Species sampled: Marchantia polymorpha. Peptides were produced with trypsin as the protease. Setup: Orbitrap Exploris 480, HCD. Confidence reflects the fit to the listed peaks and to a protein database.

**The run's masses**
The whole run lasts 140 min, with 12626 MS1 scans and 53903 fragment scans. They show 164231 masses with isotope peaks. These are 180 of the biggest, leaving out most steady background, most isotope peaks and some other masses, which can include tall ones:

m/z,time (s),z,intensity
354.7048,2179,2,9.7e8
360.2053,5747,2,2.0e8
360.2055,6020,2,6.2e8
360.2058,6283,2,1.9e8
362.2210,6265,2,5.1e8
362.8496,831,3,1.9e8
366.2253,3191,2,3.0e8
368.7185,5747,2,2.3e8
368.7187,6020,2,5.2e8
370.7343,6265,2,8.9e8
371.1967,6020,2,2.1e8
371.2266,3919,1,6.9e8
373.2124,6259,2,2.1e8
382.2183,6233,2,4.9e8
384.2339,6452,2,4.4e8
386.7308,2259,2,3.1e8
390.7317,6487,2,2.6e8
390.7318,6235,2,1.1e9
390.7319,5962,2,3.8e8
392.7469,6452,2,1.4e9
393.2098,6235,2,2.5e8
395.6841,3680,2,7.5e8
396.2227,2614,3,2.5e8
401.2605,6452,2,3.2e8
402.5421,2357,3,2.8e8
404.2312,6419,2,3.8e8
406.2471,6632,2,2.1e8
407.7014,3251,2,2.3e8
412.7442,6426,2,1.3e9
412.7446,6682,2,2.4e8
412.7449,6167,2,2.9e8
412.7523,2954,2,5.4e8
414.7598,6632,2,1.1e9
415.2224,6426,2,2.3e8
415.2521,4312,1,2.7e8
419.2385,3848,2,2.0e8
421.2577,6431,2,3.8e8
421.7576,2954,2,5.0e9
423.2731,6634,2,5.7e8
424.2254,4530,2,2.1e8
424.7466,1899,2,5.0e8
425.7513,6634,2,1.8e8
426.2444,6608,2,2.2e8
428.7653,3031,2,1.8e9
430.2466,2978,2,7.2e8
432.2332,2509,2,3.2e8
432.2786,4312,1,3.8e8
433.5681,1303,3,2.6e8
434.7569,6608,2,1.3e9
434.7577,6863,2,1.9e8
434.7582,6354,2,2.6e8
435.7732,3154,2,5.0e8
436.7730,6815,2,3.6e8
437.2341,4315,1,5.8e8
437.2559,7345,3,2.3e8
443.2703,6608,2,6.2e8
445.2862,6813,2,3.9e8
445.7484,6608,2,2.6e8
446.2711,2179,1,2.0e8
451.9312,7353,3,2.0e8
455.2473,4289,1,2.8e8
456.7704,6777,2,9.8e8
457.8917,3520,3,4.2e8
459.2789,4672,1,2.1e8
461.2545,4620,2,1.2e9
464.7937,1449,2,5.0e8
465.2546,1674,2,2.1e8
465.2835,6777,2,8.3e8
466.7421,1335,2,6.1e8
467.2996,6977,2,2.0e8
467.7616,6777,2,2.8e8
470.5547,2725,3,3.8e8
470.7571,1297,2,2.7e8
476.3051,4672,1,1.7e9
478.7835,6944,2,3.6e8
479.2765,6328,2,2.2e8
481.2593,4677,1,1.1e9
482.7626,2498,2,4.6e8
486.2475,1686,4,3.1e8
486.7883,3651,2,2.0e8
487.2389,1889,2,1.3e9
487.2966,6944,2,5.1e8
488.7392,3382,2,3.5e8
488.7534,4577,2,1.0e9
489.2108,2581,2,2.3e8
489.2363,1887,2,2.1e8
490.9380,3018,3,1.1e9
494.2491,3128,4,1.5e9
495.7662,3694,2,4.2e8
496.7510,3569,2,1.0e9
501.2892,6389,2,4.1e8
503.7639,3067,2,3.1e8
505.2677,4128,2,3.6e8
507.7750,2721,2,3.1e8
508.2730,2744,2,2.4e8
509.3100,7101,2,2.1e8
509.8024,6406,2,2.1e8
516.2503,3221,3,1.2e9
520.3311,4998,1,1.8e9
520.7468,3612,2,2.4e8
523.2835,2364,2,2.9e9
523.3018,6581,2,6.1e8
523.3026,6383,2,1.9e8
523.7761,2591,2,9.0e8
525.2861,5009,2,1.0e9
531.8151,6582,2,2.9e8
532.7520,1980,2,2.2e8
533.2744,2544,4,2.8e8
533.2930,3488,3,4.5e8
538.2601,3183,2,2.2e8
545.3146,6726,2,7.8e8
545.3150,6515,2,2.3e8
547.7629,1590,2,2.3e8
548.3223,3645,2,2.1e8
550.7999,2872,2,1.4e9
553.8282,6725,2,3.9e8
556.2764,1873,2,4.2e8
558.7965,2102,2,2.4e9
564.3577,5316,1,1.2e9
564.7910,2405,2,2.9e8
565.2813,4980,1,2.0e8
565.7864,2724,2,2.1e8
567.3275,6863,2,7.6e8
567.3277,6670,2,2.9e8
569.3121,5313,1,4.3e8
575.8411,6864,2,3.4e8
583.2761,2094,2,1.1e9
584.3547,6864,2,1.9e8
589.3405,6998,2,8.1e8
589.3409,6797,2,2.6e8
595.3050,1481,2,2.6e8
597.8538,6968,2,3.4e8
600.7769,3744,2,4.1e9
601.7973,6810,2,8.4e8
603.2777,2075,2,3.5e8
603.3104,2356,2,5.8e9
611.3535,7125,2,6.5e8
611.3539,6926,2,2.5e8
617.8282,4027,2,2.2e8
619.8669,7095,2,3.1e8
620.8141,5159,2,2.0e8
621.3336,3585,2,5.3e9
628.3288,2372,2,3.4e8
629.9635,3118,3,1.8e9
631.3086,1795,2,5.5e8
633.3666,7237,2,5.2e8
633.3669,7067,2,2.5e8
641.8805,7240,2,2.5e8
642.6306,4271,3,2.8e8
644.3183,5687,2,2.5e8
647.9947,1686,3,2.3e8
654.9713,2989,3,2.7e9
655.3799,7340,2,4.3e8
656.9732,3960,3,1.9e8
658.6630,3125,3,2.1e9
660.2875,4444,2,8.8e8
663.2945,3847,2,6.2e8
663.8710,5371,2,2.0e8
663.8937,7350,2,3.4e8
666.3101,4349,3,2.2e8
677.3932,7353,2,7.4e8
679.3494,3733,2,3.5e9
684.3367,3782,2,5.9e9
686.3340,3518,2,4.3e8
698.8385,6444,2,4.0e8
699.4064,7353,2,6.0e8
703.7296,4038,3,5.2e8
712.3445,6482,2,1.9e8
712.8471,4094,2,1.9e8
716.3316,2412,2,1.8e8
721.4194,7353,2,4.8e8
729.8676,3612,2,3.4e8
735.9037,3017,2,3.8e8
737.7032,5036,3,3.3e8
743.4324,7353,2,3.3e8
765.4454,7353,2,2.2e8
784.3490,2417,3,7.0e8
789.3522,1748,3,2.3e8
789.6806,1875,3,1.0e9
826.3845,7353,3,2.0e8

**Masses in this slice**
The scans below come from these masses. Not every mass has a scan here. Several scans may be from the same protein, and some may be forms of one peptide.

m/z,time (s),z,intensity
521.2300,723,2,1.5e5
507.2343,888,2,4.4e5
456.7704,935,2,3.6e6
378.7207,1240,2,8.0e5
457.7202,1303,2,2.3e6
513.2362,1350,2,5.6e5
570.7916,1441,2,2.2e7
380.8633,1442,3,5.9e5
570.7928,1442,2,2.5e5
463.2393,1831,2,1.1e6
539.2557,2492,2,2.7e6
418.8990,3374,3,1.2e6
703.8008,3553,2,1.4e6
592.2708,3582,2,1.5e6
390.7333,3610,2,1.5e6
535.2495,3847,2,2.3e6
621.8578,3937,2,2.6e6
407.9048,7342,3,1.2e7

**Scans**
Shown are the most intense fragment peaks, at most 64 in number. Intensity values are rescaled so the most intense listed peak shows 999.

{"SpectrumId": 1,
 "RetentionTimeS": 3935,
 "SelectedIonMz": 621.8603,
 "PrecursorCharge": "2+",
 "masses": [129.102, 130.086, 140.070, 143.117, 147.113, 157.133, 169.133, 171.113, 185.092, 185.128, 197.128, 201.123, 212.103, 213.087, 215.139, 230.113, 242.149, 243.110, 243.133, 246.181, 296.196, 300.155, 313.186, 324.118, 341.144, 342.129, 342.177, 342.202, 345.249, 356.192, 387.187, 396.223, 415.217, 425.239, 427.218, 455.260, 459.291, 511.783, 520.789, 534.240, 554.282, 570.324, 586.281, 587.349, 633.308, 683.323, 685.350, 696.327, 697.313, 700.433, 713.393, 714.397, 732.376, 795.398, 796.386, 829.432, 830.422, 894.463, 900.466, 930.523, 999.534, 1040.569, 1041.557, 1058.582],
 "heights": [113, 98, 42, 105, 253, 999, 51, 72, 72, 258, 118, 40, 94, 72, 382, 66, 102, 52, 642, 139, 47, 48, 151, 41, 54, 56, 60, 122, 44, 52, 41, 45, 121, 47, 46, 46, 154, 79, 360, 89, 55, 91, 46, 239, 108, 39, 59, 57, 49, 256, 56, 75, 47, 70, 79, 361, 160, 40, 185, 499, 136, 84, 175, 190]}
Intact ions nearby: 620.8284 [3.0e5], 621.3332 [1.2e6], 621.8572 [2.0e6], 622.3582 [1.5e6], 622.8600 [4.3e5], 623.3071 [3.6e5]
Candidate: AIQTEIQNVVK, probability 90%
Protein: 5-methyltetrahydropteroyltriglutamate--homocysteine S-methyltransferase (Mp_1g04570, A0AAF6ALH6)
Ion assignments: y1-H2O (129.102), y1-NH3 (130.086), y1 (147.113), a2 (157.133), b2 (185.128), int(QT-H2O) (212.103), int(QT) (230.113), int(IQ) (242.149), int(QN) (243.110), y2 (246.181), b3 (313.186), int(QNV) (342.177), y3 (345.249), int(IQN) (356.192), b4-H2O (396.223), int(IQNV) (455.260), y4 (459.291), y9-H2O^2+ (520.789), y5-NH3 (570.324), y5 (587.349), y6 (700.433), y8 (930.523), y9-H2O (1040.569), y9-NH3 (1041.557), y9 (1058.582)
Apparently also in the isolation window: LEVAPVVEEEK (2+), giving b2 (243.133), b3 (342.202), y4 (534.240), y5 (633.308), y6 (732.376), y7 (829.432), y8 (900.466), y9 (999.534)

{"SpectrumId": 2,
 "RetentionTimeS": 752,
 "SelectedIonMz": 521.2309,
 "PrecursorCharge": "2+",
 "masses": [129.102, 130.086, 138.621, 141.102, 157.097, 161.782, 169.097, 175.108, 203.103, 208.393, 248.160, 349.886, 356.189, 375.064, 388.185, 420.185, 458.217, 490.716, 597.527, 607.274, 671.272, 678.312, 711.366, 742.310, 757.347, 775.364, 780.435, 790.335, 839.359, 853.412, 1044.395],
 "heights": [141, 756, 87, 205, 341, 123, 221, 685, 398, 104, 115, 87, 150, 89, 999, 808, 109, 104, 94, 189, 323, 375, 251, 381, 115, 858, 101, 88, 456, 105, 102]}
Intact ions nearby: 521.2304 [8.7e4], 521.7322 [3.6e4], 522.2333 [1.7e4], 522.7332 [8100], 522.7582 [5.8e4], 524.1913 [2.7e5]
Candidate: TTPAM[Oxidation]EM[Oxidation]TK, probability 98%
Protein: 5-methyltetrahydropteroyltriglutamate--homocysteine S-methyltransferase (Mp_1g04570, A0AAF6ALH6)
Ion assignments: y1-H2O (129.102), y1-NH3 (130.086), int(PA-CO) (141.102), int(PA) (169.097), a2 (175.108), b2 (203.103), y2 (248.160), y7-CH4SO^2+ (388.185), y7^2+ (420.185), y5-CH4SO (607.274), y5 (671.272), y6-CH4SO (678.312), y6 (742.310), y7-CH4SO (775.364), y7 (839.359)

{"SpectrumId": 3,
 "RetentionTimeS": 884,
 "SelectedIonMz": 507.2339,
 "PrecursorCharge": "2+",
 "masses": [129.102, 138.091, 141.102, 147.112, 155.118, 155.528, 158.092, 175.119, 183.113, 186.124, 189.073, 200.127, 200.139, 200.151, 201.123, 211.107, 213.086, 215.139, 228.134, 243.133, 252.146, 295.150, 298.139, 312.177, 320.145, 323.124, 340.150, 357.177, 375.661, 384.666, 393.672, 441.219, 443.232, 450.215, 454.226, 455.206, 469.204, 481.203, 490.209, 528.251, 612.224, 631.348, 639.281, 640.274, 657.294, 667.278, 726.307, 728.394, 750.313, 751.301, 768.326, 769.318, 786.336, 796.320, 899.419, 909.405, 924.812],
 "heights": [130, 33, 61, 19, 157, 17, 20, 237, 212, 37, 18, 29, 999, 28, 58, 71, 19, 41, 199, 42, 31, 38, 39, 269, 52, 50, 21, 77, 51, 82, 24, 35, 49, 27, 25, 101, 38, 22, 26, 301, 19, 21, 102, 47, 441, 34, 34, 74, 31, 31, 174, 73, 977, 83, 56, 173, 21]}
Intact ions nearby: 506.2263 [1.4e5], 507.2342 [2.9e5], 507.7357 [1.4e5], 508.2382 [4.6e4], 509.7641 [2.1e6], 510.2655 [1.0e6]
Candidate: NLEESEHR, probability 99%
Protein: 5-methyltetrahydropteroyltriglutamate--homocysteine S-methyltransferase (Mp_1g04570, A0AAF6ALH6)
Ion assignments: y1-NH3 (158.092), y1 (175.119), a2 (200.139), b2-NH3 (211.107), int(LE-CO) (215.139), b2 (228.134), int(LE) (243.133), y2-NH3 (295.150), y2 (312.177), y5-H2O^2+ (320.145), b3-NH3 (340.150), b3 (357.177), y6-H2O^2+ (384.666), y6^2+ (393.672), y3 (441.219), y7^2+ (450.215), y4 (528.251), y5-H2O (639.281), y5-NH3 (640.274), y5 (657.294), y6-H2O (768.326), y6 (786.336), y7 (899.419)

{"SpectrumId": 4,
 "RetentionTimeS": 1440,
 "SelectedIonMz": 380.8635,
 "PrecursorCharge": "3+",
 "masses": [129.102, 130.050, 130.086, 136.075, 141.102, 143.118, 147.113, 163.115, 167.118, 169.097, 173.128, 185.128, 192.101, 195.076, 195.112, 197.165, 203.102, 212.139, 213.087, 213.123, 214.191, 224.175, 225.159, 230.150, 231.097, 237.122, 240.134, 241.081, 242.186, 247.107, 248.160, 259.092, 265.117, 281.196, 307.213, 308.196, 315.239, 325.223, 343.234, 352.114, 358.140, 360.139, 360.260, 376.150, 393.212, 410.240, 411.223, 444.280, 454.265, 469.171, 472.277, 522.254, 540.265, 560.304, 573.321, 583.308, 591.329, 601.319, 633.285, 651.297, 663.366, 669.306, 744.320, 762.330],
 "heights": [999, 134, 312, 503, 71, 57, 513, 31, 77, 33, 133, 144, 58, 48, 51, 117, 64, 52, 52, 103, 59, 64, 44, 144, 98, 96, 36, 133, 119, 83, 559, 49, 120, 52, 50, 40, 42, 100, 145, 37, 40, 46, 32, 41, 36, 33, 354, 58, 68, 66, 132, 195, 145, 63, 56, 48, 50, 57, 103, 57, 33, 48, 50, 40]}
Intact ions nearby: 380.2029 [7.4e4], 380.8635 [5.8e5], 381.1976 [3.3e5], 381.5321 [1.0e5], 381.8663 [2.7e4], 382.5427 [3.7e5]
Candidate: KITEEEYTK, probability 99%
Protein: 5-methyltetrahydropteroyltriglutamate--homocysteine S-methyltransferase (Mp_1g04570, A0AAF6ALH6)
Ion assignments: y1-H2O (129.102), y1-NH3 (130.086), immonium Y (136.075), y1 (147.113), b3-H2O^2+ (163.115), int(TE-CO) (203.102), int(TE-H2O) (213.087), a2 (214.191), b2-H2O (224.175), b2-NH3 (225.159), y2-H2O (230.150), int(TE) (231.097), int(YT-CO) (237.122), int(EE-H2O) (241.081), b2 (242.186), int(YT-H2O) (247.107), y2 (248.160), int(EE) (259.092), int(YT) (265.117), a3 (315.239), b3-H2O (325.223), b3 (343.234), int(TEE) (360.139), y3-H2O (393.212), y3 (411.223), a4 (444.280), b4-H2O (454.265), b4 (472.277), y4-H2O (522.254), y4 (540.265), a5 (573.321), b5-H2O (583.308), b5 (601.319), y5-H2O (651.297), y5 (669.306)

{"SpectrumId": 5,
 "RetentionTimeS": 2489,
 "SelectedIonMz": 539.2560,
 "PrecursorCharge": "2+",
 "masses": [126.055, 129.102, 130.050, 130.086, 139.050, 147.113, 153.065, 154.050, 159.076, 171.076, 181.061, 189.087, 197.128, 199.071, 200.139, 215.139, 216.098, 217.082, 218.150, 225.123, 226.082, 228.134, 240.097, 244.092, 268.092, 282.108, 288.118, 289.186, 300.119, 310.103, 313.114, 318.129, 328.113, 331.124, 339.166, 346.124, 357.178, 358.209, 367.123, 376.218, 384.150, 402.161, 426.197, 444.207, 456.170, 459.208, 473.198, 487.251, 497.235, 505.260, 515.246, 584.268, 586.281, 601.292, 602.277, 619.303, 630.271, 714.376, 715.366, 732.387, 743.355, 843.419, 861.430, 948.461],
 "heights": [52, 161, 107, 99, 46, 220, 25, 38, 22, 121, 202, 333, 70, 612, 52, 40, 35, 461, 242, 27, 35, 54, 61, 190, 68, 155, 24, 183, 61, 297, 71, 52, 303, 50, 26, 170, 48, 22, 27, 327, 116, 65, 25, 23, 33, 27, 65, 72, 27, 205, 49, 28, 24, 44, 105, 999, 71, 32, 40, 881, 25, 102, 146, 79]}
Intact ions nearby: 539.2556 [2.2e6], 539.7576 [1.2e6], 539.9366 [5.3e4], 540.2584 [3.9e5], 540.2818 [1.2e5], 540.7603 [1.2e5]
Candidate: [Acetyl]-SSEINESAAK, probability 99%
Protein: Lactoylglutathione lyase (Mp_1g15780, A0AAF6AQL1)
Ion assignments: y1-H2O (129.102), b1 (130.050), y1-NH3 (130.086), y1 (147.113), int(SA) (159.076), a2 (189.087), b2-H2O (199.071), y2-H2O (200.139), int(NE-CO) (216.098), b2 (217.082), y2 (218.150), int(NE-H2O) (226.082), int(IN) (228.134), int(NE) (244.092), int(ESA) (288.118), y3 (289.186), int(NES-H2O) (313.114), a3 (318.129), b3-H2O (328.113), int(NES) (331.124), int(EIN-H2O) (339.166), b3 (346.124), int(EIN) (357.178), y4-H2O (358.209), y4 (376.218), int(NESA) (402.161), int(SEIN) (444.207), b4 (459.208), y5-H2O (487.251), y5 (505.260), y6-H2O (601.292), y6-NH3 (602.277), y6 (619.303), y7-H2O (714.376), y7-NH3 (715.366), y7 (732.387), y8-H2O (843.419), y8 (861.430), y9 (948.461)

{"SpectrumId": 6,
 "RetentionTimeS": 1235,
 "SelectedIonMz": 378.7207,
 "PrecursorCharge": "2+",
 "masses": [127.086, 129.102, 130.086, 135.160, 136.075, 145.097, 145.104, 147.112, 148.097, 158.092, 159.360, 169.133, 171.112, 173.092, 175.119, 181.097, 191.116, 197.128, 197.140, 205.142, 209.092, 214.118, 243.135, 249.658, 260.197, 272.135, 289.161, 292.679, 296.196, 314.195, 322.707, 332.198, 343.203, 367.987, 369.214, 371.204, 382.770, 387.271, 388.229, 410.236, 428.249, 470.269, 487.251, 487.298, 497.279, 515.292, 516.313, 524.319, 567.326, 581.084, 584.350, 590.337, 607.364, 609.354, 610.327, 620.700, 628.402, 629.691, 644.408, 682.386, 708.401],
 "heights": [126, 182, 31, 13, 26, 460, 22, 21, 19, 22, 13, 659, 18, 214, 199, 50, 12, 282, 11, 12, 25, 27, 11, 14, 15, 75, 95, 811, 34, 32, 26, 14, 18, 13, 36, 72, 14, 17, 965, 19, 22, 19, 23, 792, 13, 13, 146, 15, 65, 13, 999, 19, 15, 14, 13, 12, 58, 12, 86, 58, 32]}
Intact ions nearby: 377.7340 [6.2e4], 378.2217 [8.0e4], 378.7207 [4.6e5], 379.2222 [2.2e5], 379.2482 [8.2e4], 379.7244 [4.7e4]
Candidate: ATPVVNR, probability 99%
Protein: 5-methyltetrahydropteroyltriglutamate--homocysteine S-methyltransferase (Mp_1g04570, A0AAF6ALH6)
Ion assignments: a2 (145.097), y1-NH3 (158.092), int(PV-CO) (169.133), b2 (173.092), y1 (175.119), int(PV) (197.128), int(VN) (214.118), y2-NH3 (272.135), y2 (289.161), y5^2+ (292.679), int(PVV) (296.196), y6^2+ (343.203), b4 (369.214), y3-NH3 (371.204), y3 (388.229), int(PVVN) (410.236), y4-NH3 (470.269), y4 (487.298), y5-NH3 (567.326), y5 (584.350)

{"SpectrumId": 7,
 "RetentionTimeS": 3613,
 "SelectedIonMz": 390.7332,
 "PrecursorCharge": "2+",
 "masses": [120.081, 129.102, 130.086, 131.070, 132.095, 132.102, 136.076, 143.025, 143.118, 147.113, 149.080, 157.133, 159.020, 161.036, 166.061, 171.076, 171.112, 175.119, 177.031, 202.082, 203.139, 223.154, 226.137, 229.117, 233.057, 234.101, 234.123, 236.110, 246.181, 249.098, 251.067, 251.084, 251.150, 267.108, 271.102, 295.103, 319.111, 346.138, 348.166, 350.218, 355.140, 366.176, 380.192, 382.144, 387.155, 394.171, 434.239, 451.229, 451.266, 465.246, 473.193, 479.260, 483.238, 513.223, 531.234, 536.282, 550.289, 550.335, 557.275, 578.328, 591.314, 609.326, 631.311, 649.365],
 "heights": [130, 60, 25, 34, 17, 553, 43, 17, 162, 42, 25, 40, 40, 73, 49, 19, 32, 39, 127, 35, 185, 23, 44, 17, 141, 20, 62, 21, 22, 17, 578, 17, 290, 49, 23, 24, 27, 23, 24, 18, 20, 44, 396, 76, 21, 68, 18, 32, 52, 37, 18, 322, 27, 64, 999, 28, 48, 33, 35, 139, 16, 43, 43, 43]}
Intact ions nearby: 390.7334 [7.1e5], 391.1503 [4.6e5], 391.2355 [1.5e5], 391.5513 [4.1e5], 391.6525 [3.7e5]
Candidate: LHEVVAL, probability 95%
Protein: 5-methyltetrahydropteroyltriglutamate--homocysteine S-methyltransferase (Mp_1g04570, A0AAF6ALH6)
Ion assignments: y1 (132.102), y2 (203.139), a2 (223.154), b2 (251.150), int(HEV-H2O) (348.166), int(HEV) (366.176), b3 (380.192), a4 (451.266), int(HEVV) (465.246), b4 (479.260), a5 (550.335), b5 (578.328), b6 (649.365)

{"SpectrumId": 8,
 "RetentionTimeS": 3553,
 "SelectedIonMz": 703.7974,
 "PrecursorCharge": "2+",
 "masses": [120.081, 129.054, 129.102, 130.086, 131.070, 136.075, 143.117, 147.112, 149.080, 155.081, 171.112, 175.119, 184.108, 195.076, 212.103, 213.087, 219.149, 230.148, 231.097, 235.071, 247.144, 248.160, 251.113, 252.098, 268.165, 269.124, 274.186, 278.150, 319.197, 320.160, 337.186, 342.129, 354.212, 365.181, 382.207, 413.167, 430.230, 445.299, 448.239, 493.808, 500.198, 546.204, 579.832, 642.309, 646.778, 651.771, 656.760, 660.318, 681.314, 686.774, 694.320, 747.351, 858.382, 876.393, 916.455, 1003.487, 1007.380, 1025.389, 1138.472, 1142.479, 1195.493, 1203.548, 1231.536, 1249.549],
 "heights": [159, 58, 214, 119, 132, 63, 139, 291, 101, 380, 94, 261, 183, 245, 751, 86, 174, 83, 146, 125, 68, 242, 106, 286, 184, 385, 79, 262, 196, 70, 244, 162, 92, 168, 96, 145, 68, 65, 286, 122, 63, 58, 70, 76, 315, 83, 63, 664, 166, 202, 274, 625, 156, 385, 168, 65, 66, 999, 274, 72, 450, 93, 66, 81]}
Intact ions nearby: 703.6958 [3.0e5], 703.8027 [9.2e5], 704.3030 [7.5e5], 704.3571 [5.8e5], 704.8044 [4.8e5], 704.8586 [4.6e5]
Candidate: NPGLC[Methylthio]ESPDEATK, probability 99%
Protein: Lactoylglutathione lyase (Mp_1g15780, A0AAF6AQL1)
Ion assignments: y1-H2O (129.102), y1-NH3 (130.086), int(GL-CO) (143.117), y1 (147.112), int(PG) (155.081), int(GL) (171.112), a2 (184.108), b2-NH3 (195.076), b2 (212.103), int(PD) (213.087), y2-H2O (230.148), y2 (248.160), b3-H2O (251.113), b3-NH3 (252.098), int(PGL) (268.165), b3 (269.124), y3 (319.197), int(PDE) (342.129), a4 (354.212), b4-NH3 (365.181), b4 (382.207), int(PDEA) (413.167), y4-H2O (430.230), y4 (448.239), int(PGLC[Methylthio]E) (546.204), y6-H2O (642.309), y12^2+ (646.778), y6 (660.318), y7 (747.351), y8-H2O (858.382), y8 (876.393), y9-H2O (1007.380), y9 (1025.389), y10 (1138.472), y11 (1195.493)

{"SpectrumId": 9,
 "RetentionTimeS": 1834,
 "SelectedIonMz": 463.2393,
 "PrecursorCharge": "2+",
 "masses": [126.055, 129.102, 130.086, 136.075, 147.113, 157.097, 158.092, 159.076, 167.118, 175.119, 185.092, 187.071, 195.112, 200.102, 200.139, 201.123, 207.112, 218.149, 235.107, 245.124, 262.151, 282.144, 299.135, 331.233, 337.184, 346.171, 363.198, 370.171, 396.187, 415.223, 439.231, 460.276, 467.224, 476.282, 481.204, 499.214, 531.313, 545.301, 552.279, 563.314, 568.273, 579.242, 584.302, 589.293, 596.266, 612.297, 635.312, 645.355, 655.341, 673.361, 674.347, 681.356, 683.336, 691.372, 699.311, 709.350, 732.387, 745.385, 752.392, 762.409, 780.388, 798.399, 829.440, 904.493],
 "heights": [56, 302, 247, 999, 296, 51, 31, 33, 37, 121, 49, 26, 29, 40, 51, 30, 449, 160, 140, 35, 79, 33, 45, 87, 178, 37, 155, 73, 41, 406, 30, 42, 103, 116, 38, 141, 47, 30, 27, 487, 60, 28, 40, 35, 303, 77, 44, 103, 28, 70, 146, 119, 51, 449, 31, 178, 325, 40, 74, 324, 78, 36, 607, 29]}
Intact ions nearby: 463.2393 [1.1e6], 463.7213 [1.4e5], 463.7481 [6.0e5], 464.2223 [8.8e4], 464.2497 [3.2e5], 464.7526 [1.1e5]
Candidate: YAQSLTSR, probability 99%
Protein: 5-methyltetrahydropteroyltriglutamate--homocysteine S-methyltransferase (Mp_1g04570, A0AAF6ALH6)
Ion assignments: immonium Y (136.075), y1-NH3 (158.092), y1 (175.119), int(AQ) (200.102), int(SL) (201.123), a2 (207.112), b2 (235.107), y2-NH3 (245.124), y2 (262.151), y6-H2O^2+ (337.184), y3-NH3 (346.171), y3 (363.198), y4 (476.282), y5-H2O (545.301), y5 (563.314), y6-H2O (673.361), y6-NH3 (674.347), y6 (691.372), y7-NH3 (745.385), y7 (762.409)

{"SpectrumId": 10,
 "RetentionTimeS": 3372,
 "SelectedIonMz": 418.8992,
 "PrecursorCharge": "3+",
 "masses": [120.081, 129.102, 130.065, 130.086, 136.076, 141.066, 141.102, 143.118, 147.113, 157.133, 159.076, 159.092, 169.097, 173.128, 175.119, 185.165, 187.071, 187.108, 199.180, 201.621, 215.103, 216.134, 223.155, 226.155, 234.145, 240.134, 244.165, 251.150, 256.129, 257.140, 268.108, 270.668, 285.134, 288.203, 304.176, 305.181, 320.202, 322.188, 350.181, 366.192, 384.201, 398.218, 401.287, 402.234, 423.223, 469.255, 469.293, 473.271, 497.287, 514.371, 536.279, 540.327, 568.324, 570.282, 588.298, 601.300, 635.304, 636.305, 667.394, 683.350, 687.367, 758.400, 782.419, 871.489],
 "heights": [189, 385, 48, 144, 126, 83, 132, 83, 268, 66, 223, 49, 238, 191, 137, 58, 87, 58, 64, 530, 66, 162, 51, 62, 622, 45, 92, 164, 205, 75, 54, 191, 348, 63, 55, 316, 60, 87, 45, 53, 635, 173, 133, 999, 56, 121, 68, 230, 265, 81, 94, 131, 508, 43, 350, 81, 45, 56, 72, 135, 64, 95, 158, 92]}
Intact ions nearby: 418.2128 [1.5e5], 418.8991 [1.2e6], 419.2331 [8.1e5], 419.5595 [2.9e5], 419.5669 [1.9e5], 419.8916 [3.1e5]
Candidate: VFHLAVDAPASK, probability 99%
Protein: Uncharacterized protein (AXG93_939s1200, A0A176VMQ4)
Ion assignments: immonium F (120.081), y1-H2O (129.102), y1-NH3 (130.086), int(AS-H2O) (141.066), int(AP-CO) (141.102), y1 (147.113), int(AS) (159.076), int(AP) (169.097), int(DA) (187.071), int(VD-CO) (187.108), y4^2+ (201.621), int(VD) (215.103), y2-H2O (216.134), int(HL-CO) (223.155), y2 (234.145), int(APA) (240.134), int(HL) (251.150), int(PAS) (256.129), int(FH-CO) (257.140), int(FH) (285.134), y3 (305.181), int(HLA) (322.188), b3-H2O (366.192), b3 (384.201), int(FHL) (398.218), y4 (402.234), int(FHLA) (469.255), a4 (469.293), y5 (473.271), b4 (497.287), a5 (540.327), b5 (568.324), y6-H2O (570.282), y6 (588.298), b6 (667.394), y7 (687.367), y8 (758.400), b7 (782.419), y9 (871.489)

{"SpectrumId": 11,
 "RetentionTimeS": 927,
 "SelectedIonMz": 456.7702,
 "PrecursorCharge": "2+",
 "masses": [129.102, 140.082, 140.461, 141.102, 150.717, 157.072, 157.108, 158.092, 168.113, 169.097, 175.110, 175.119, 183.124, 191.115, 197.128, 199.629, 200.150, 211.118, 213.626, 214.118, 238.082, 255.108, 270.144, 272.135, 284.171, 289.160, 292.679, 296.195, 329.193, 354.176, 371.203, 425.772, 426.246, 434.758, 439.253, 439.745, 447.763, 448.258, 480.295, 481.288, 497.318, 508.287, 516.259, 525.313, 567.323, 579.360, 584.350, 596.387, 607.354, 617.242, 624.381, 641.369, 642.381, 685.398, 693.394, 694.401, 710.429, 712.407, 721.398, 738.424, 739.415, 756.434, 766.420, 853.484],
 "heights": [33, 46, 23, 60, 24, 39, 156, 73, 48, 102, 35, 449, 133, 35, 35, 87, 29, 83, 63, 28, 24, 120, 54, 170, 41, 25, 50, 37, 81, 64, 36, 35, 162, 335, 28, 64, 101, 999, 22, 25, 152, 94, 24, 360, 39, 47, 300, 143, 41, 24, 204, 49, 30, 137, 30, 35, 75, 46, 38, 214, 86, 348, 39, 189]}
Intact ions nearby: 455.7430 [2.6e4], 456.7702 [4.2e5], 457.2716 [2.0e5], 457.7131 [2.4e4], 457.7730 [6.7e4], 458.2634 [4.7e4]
Against scan 6, the neutral mass is about 156.10 Da heavier. The peaks in common include that scan's y1, y2, y5 and y5^2+. Shifted by that mass: that scan's b2 to 329.193 (b3 here), b4 to 525.313 (b5 here).
Candidate: RATPVVNR, probability 99%
Protein: 5-methyltetrahydropteroyltriglutamate--homocysteine S-methyltransferase (Mp_1g04570, A0AAF6ALH6)
Ion assignments: y1-H2O (157.108), y1-NH3 (158.092), y1 (175.119), int(PV) (197.128), a2 (200.150), b2-NH3 (211.118), b4^2+ (213.626), int(VN) (214.118), int(ATP) (270.144), y2-NH3 (272.135), y2 (289.160), y5^2+ (292.679), int(PVV) (296.195), b3 (329.193), y3-NH3 (371.203), b4 (426.246), precursor-H2O^2+ (447.763), precursor-NH3^2+ (448.258), a5 (497.318), b5-NH3 (508.287), b5 (525.313), y5-NH3 (567.323), y5 (584.350), a6 (596.387), b6-NH3 (607.354), b6 (624.381), y6 (685.398), a7 (710.429), b7-NH3 (721.398), b7 (738.424), y7-NH3 (739.415), y7 (756.434)

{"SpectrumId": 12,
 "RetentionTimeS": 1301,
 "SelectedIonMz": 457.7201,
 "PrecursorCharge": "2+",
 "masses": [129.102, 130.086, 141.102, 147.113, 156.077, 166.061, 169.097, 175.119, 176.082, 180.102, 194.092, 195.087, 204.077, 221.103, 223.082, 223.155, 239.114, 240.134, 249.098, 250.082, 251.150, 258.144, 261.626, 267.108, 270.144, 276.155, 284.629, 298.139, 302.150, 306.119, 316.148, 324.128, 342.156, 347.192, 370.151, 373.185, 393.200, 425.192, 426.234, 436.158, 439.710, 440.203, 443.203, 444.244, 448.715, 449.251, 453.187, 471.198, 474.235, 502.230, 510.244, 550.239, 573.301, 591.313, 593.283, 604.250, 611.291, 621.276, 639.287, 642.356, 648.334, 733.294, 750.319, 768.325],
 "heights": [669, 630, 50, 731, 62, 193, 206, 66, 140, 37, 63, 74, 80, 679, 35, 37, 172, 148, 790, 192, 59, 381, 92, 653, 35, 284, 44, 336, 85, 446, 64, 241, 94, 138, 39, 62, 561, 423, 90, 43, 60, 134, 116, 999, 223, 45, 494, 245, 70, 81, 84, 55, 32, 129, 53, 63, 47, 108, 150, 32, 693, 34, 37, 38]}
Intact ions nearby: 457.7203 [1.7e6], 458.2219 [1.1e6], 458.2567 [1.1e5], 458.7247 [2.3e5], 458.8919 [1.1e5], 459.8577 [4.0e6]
Candidate: EHGFPAEK, probability 99%
Protein: 5-methyltetrahydropteroyltriglutamate--homocysteine S-methyltransferase (Mp_1g04570, A0AAF6ALH6)
Ion assignments: y1-H2O (129.102), y1-NH3 (130.086), int(PA-CO) (141.102), y1 (147.113), int(PA) (169.097), int(HG) (195.087), a2 (239.114), b2-H2O (249.098), y2-H2O (258.144), b2 (267.108), y2 (276.155), b5^2+ (284.629), int(PAE) (298.139), int(GFP) (302.150), b3-H2O (306.119), b3 (324.128), int(HGF) (342.156), y3 (347.192), int(GFPA) (373.185), y7^2+ (393.200), y4-H2O (426.234), a4 (443.203), y4 (444.244), precursor-H2O^2+ (448.715), b4-H2O (453.187), b4 (471.198), b5-H2O (550.239), y5-H2O (573.301), y5 (591.313), a6 (611.291), b6-H2O (621.276), b6 (639.287), y6 (648.334), b7-H2O (750.319), b7 (768.325)

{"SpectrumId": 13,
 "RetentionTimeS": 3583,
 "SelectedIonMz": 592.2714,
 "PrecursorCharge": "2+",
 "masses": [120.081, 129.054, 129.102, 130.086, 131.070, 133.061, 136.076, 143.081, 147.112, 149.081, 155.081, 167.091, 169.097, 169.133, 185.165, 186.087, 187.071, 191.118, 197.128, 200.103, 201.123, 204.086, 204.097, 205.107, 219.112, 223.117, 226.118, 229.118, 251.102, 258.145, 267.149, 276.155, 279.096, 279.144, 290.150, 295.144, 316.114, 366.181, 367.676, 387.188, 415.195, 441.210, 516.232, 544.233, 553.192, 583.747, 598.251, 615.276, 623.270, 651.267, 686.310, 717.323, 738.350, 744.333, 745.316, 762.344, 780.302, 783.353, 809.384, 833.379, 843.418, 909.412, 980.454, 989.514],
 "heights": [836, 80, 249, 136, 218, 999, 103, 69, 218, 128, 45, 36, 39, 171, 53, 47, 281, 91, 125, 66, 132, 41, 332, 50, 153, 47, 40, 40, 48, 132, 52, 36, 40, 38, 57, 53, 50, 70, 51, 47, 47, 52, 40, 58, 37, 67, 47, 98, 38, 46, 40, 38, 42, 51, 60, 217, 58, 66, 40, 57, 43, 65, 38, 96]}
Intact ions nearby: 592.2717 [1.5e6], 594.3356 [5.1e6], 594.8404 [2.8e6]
Candidate: GNKDEAFFAAN, probability 99%
Protein: 5-methyltetrahydropteroyltriglutamate--homocysteine S-methyltransferase (Mp_1g04570, A0AAF6ALH6)
Ion assignments: immonium F (120.081), y1 (133.061), int(AA) (143.081), y2-H2O (186.087), y2-NH3 (187.071), int(AF-CO) (191.118), y2 (204.097), int(AF) (219.112), int(FF-CO) (267.149), int(FAA) (290.150), int(FF) (295.144), int(DEA) (316.114), int(AFF) (366.181), b4 (415.195), b5 (544.233), b6-NH3 (598.251), b6 (615.276), b7-H2O (744.333), b7-NH3 (745.316), b7 (762.344), b8 (909.412), b9 (980.454)

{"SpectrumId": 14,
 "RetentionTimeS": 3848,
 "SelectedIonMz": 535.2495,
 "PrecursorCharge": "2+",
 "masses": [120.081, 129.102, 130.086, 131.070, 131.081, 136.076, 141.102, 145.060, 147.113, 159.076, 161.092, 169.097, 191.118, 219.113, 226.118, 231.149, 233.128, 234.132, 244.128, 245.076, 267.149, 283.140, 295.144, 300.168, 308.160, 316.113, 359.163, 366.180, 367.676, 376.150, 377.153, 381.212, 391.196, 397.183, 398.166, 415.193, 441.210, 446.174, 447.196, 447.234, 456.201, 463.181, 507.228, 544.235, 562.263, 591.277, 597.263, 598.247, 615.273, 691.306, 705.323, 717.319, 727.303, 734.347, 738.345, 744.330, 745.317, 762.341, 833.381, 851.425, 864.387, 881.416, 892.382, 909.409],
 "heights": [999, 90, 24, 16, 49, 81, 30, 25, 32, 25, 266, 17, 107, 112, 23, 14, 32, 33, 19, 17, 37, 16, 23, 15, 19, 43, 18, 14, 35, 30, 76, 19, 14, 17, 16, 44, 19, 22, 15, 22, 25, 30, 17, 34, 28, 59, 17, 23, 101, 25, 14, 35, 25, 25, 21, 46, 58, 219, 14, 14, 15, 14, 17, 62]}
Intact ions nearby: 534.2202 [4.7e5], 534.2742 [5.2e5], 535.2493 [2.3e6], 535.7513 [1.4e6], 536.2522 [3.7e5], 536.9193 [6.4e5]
Compared with scan 13, the neutral mass is about 114.04 Da lighter. The peaks in common include that scan's b4, b5, b6, b7 and b8.
Candidate: GNKDEAFFAA, probability 99%
Protein: 5-methyltetrahydropteroyltriglutamate--homocysteine S-methyltransferase (Mp_1g04570, A0AAF6ALH6)
Ion assignments: immonium F (120.081), y2 (161.092), int(AF-CO) (191.118), int(AF) (219.113), int(KD) (244.128), int(DE) (245.076), int(FF-CO) (267.149), b3-NH3 (283.140), int(FF) (295.144), b3 (300.168), y3 (308.160), int(DEA) (316.113), int(AFF) (366.180), b4-H2O (397.183), b4-NH3 (398.166), b4 (415.193), int(DEAF) (463.181), b5 (544.235), b6-H2O (597.263), b6-NH3 (598.247), b6 (615.273), a7 (734.347), b7-H2O (744.330), b7-NH3 (745.317), b7 (762.341), a8 (881.416), b8-NH3 (892.382), b8 (909.409)

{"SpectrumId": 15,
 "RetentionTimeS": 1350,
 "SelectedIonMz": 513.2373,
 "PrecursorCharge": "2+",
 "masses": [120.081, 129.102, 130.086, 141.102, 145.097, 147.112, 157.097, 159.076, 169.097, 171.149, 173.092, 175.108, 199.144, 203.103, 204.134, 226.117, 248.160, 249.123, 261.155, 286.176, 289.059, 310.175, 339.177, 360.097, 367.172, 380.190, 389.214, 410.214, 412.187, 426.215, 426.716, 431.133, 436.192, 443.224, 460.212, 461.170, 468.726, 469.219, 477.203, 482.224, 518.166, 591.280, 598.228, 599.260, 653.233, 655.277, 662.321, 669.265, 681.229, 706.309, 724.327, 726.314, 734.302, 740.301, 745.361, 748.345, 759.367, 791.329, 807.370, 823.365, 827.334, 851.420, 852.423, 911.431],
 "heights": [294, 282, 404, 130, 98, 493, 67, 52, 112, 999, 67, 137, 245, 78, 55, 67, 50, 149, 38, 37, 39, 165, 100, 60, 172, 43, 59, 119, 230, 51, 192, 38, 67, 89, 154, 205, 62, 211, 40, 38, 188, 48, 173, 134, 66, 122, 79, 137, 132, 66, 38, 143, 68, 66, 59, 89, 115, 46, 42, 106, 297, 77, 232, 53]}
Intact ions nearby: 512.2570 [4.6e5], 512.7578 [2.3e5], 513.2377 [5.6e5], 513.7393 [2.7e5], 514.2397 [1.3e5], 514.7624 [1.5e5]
Against scan 2, the neutral mass is about 15.99 Da lighter. The peaks in common include scan 2's b2 and y2. Shifted by that mass, divided by the ion's charge: scan 2's y5 to 655.277, y6 to 726.314, y7 to 823.365, y7^2+ to 412.187.
Candidate: TTPAM[Oxidation]EMTK, probability 55%; or TTPAMEM[Oxidation]TK, probability 35%
Protein: 5-methyltetrahydropteroyltriglutamate--homocysteine S-methyltransferase (Mp_1g04570, A0AAF6ALH6)
Ion assignments, taking the likeliest candidate: y1-H2O (129.102), y1-NH3 (130.086), y1 (147.112), a2 (175.108), b2 (203.103), y2 (248.160), y7-CH4SO^2+ (380.190), y7^2+ (412.187), y5-CH4SO (591.280), y5 (655.277), y6-CH4SO (662.321), y6 (726.314), y7-CH4SO (759.367), y7 (823.365)

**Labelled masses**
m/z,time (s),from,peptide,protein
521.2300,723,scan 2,TTPAM[Oxidation]EM[Oxidation]TK,5-methyltetrahydropteroyltriglutamate--homocysteine S-methyltransferase (A0AAF6ALH6)
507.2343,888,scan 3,NLEESEHR,5-methyltetrahydropteroyltriglutamate--homocysteine S-methyltransferase (A0AAF6ALH6)
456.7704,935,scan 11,RATPVVNR,5-methyltetrahydropteroyltriglutamate--homocysteine S-methyltransferase (A0AAF6ALH6)
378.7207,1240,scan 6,ATPVVNR,5-methyltetrahydropteroyltriglutamate--homocysteine S-methyltransferase (A0AAF6ALH6)
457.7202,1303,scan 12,EHGFPAEK,5-methyltetrahydropteroyltriglutamate--homocysteine S-methyltransferase (A0AAF6ALH6)
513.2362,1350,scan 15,TTPAM[Oxidation]EMTK (site uncertain),5-methyltetrahydropteroyltriglutamate--homocysteine S-methyltransferase (A0AAF6ALH6)
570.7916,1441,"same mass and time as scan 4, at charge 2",KITEEEYTK,5-methyltetrahydropteroyltriglutamate--homocysteine S-methyltransferase (A0AAF6ALH6)
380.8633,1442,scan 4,KITEEEYTK,5-methyltetrahydropteroyltriglutamate--homocysteine S-methyltransferase (A0AAF6ALH6)
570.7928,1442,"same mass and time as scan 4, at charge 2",KITEEEYTK,5-methyltetrahydropteroyltriglutamate--homocysteine S-methyltransferase (A0AAF6ALH6)
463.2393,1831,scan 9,YAQSLTSR,5-methyltetrahydropteroyltriglutamate--homocysteine S-methyltransferase (A0AAF6ALH6)
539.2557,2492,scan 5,[Acetyl]-SSEINESAAK,Lactoylglutathione lyase (A0AAF6AQL1)
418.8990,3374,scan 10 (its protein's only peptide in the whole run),VFHLAVDAPASK,Uncharacterized protein (A0A176VMQ4) (rests on one peptide)
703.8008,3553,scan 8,NPGLC[Methylthio]ESPDEATK,Lactoylglutathione lyase (A0AAF6AQL1)
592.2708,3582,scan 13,GNKDEAFFAAN,5-methyltetrahydropteroyltriglutamate--homocysteine S-methyltransferase (A0AAF6ALH6)
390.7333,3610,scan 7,LHEVVAL,5-methyltetrahydropteroyltriglutamate--homocysteine S-methyltransferase (A0AAF6ALH6)
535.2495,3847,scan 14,GNKDEAFFAA,5-methyltetrahydropteroyltriglutamate--homocysteine S-methyltransferase (A0AAF6ALH6)
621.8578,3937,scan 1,AIQTEIQNVVK,5-methyltetrahydropteroyltriglutamate--homocysteine S-methyltransferase (A0AAF6ALH6)
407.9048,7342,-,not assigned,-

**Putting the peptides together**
- Scans 1, 2, 3, 4, 6, 7, 9, 11, 12, 13, 14 and 15: 11 peptides of 5-methyltetrahydropteroyltriglutamate--homocysteine S-methyltransferase (Mp_1g04570, A0AAF6ALH6). These scans cover residues 183-191, 359-366, 438-444, 450-460, 484-499, 537-556 and 625-632 of its 845 residues.
- Scans 5 and 8: 2 peptides of Lactoylglutathione lyase (Mp_1g15780, A0AAF6AQL1). These scans cover residues 67-89 of its 247 residues.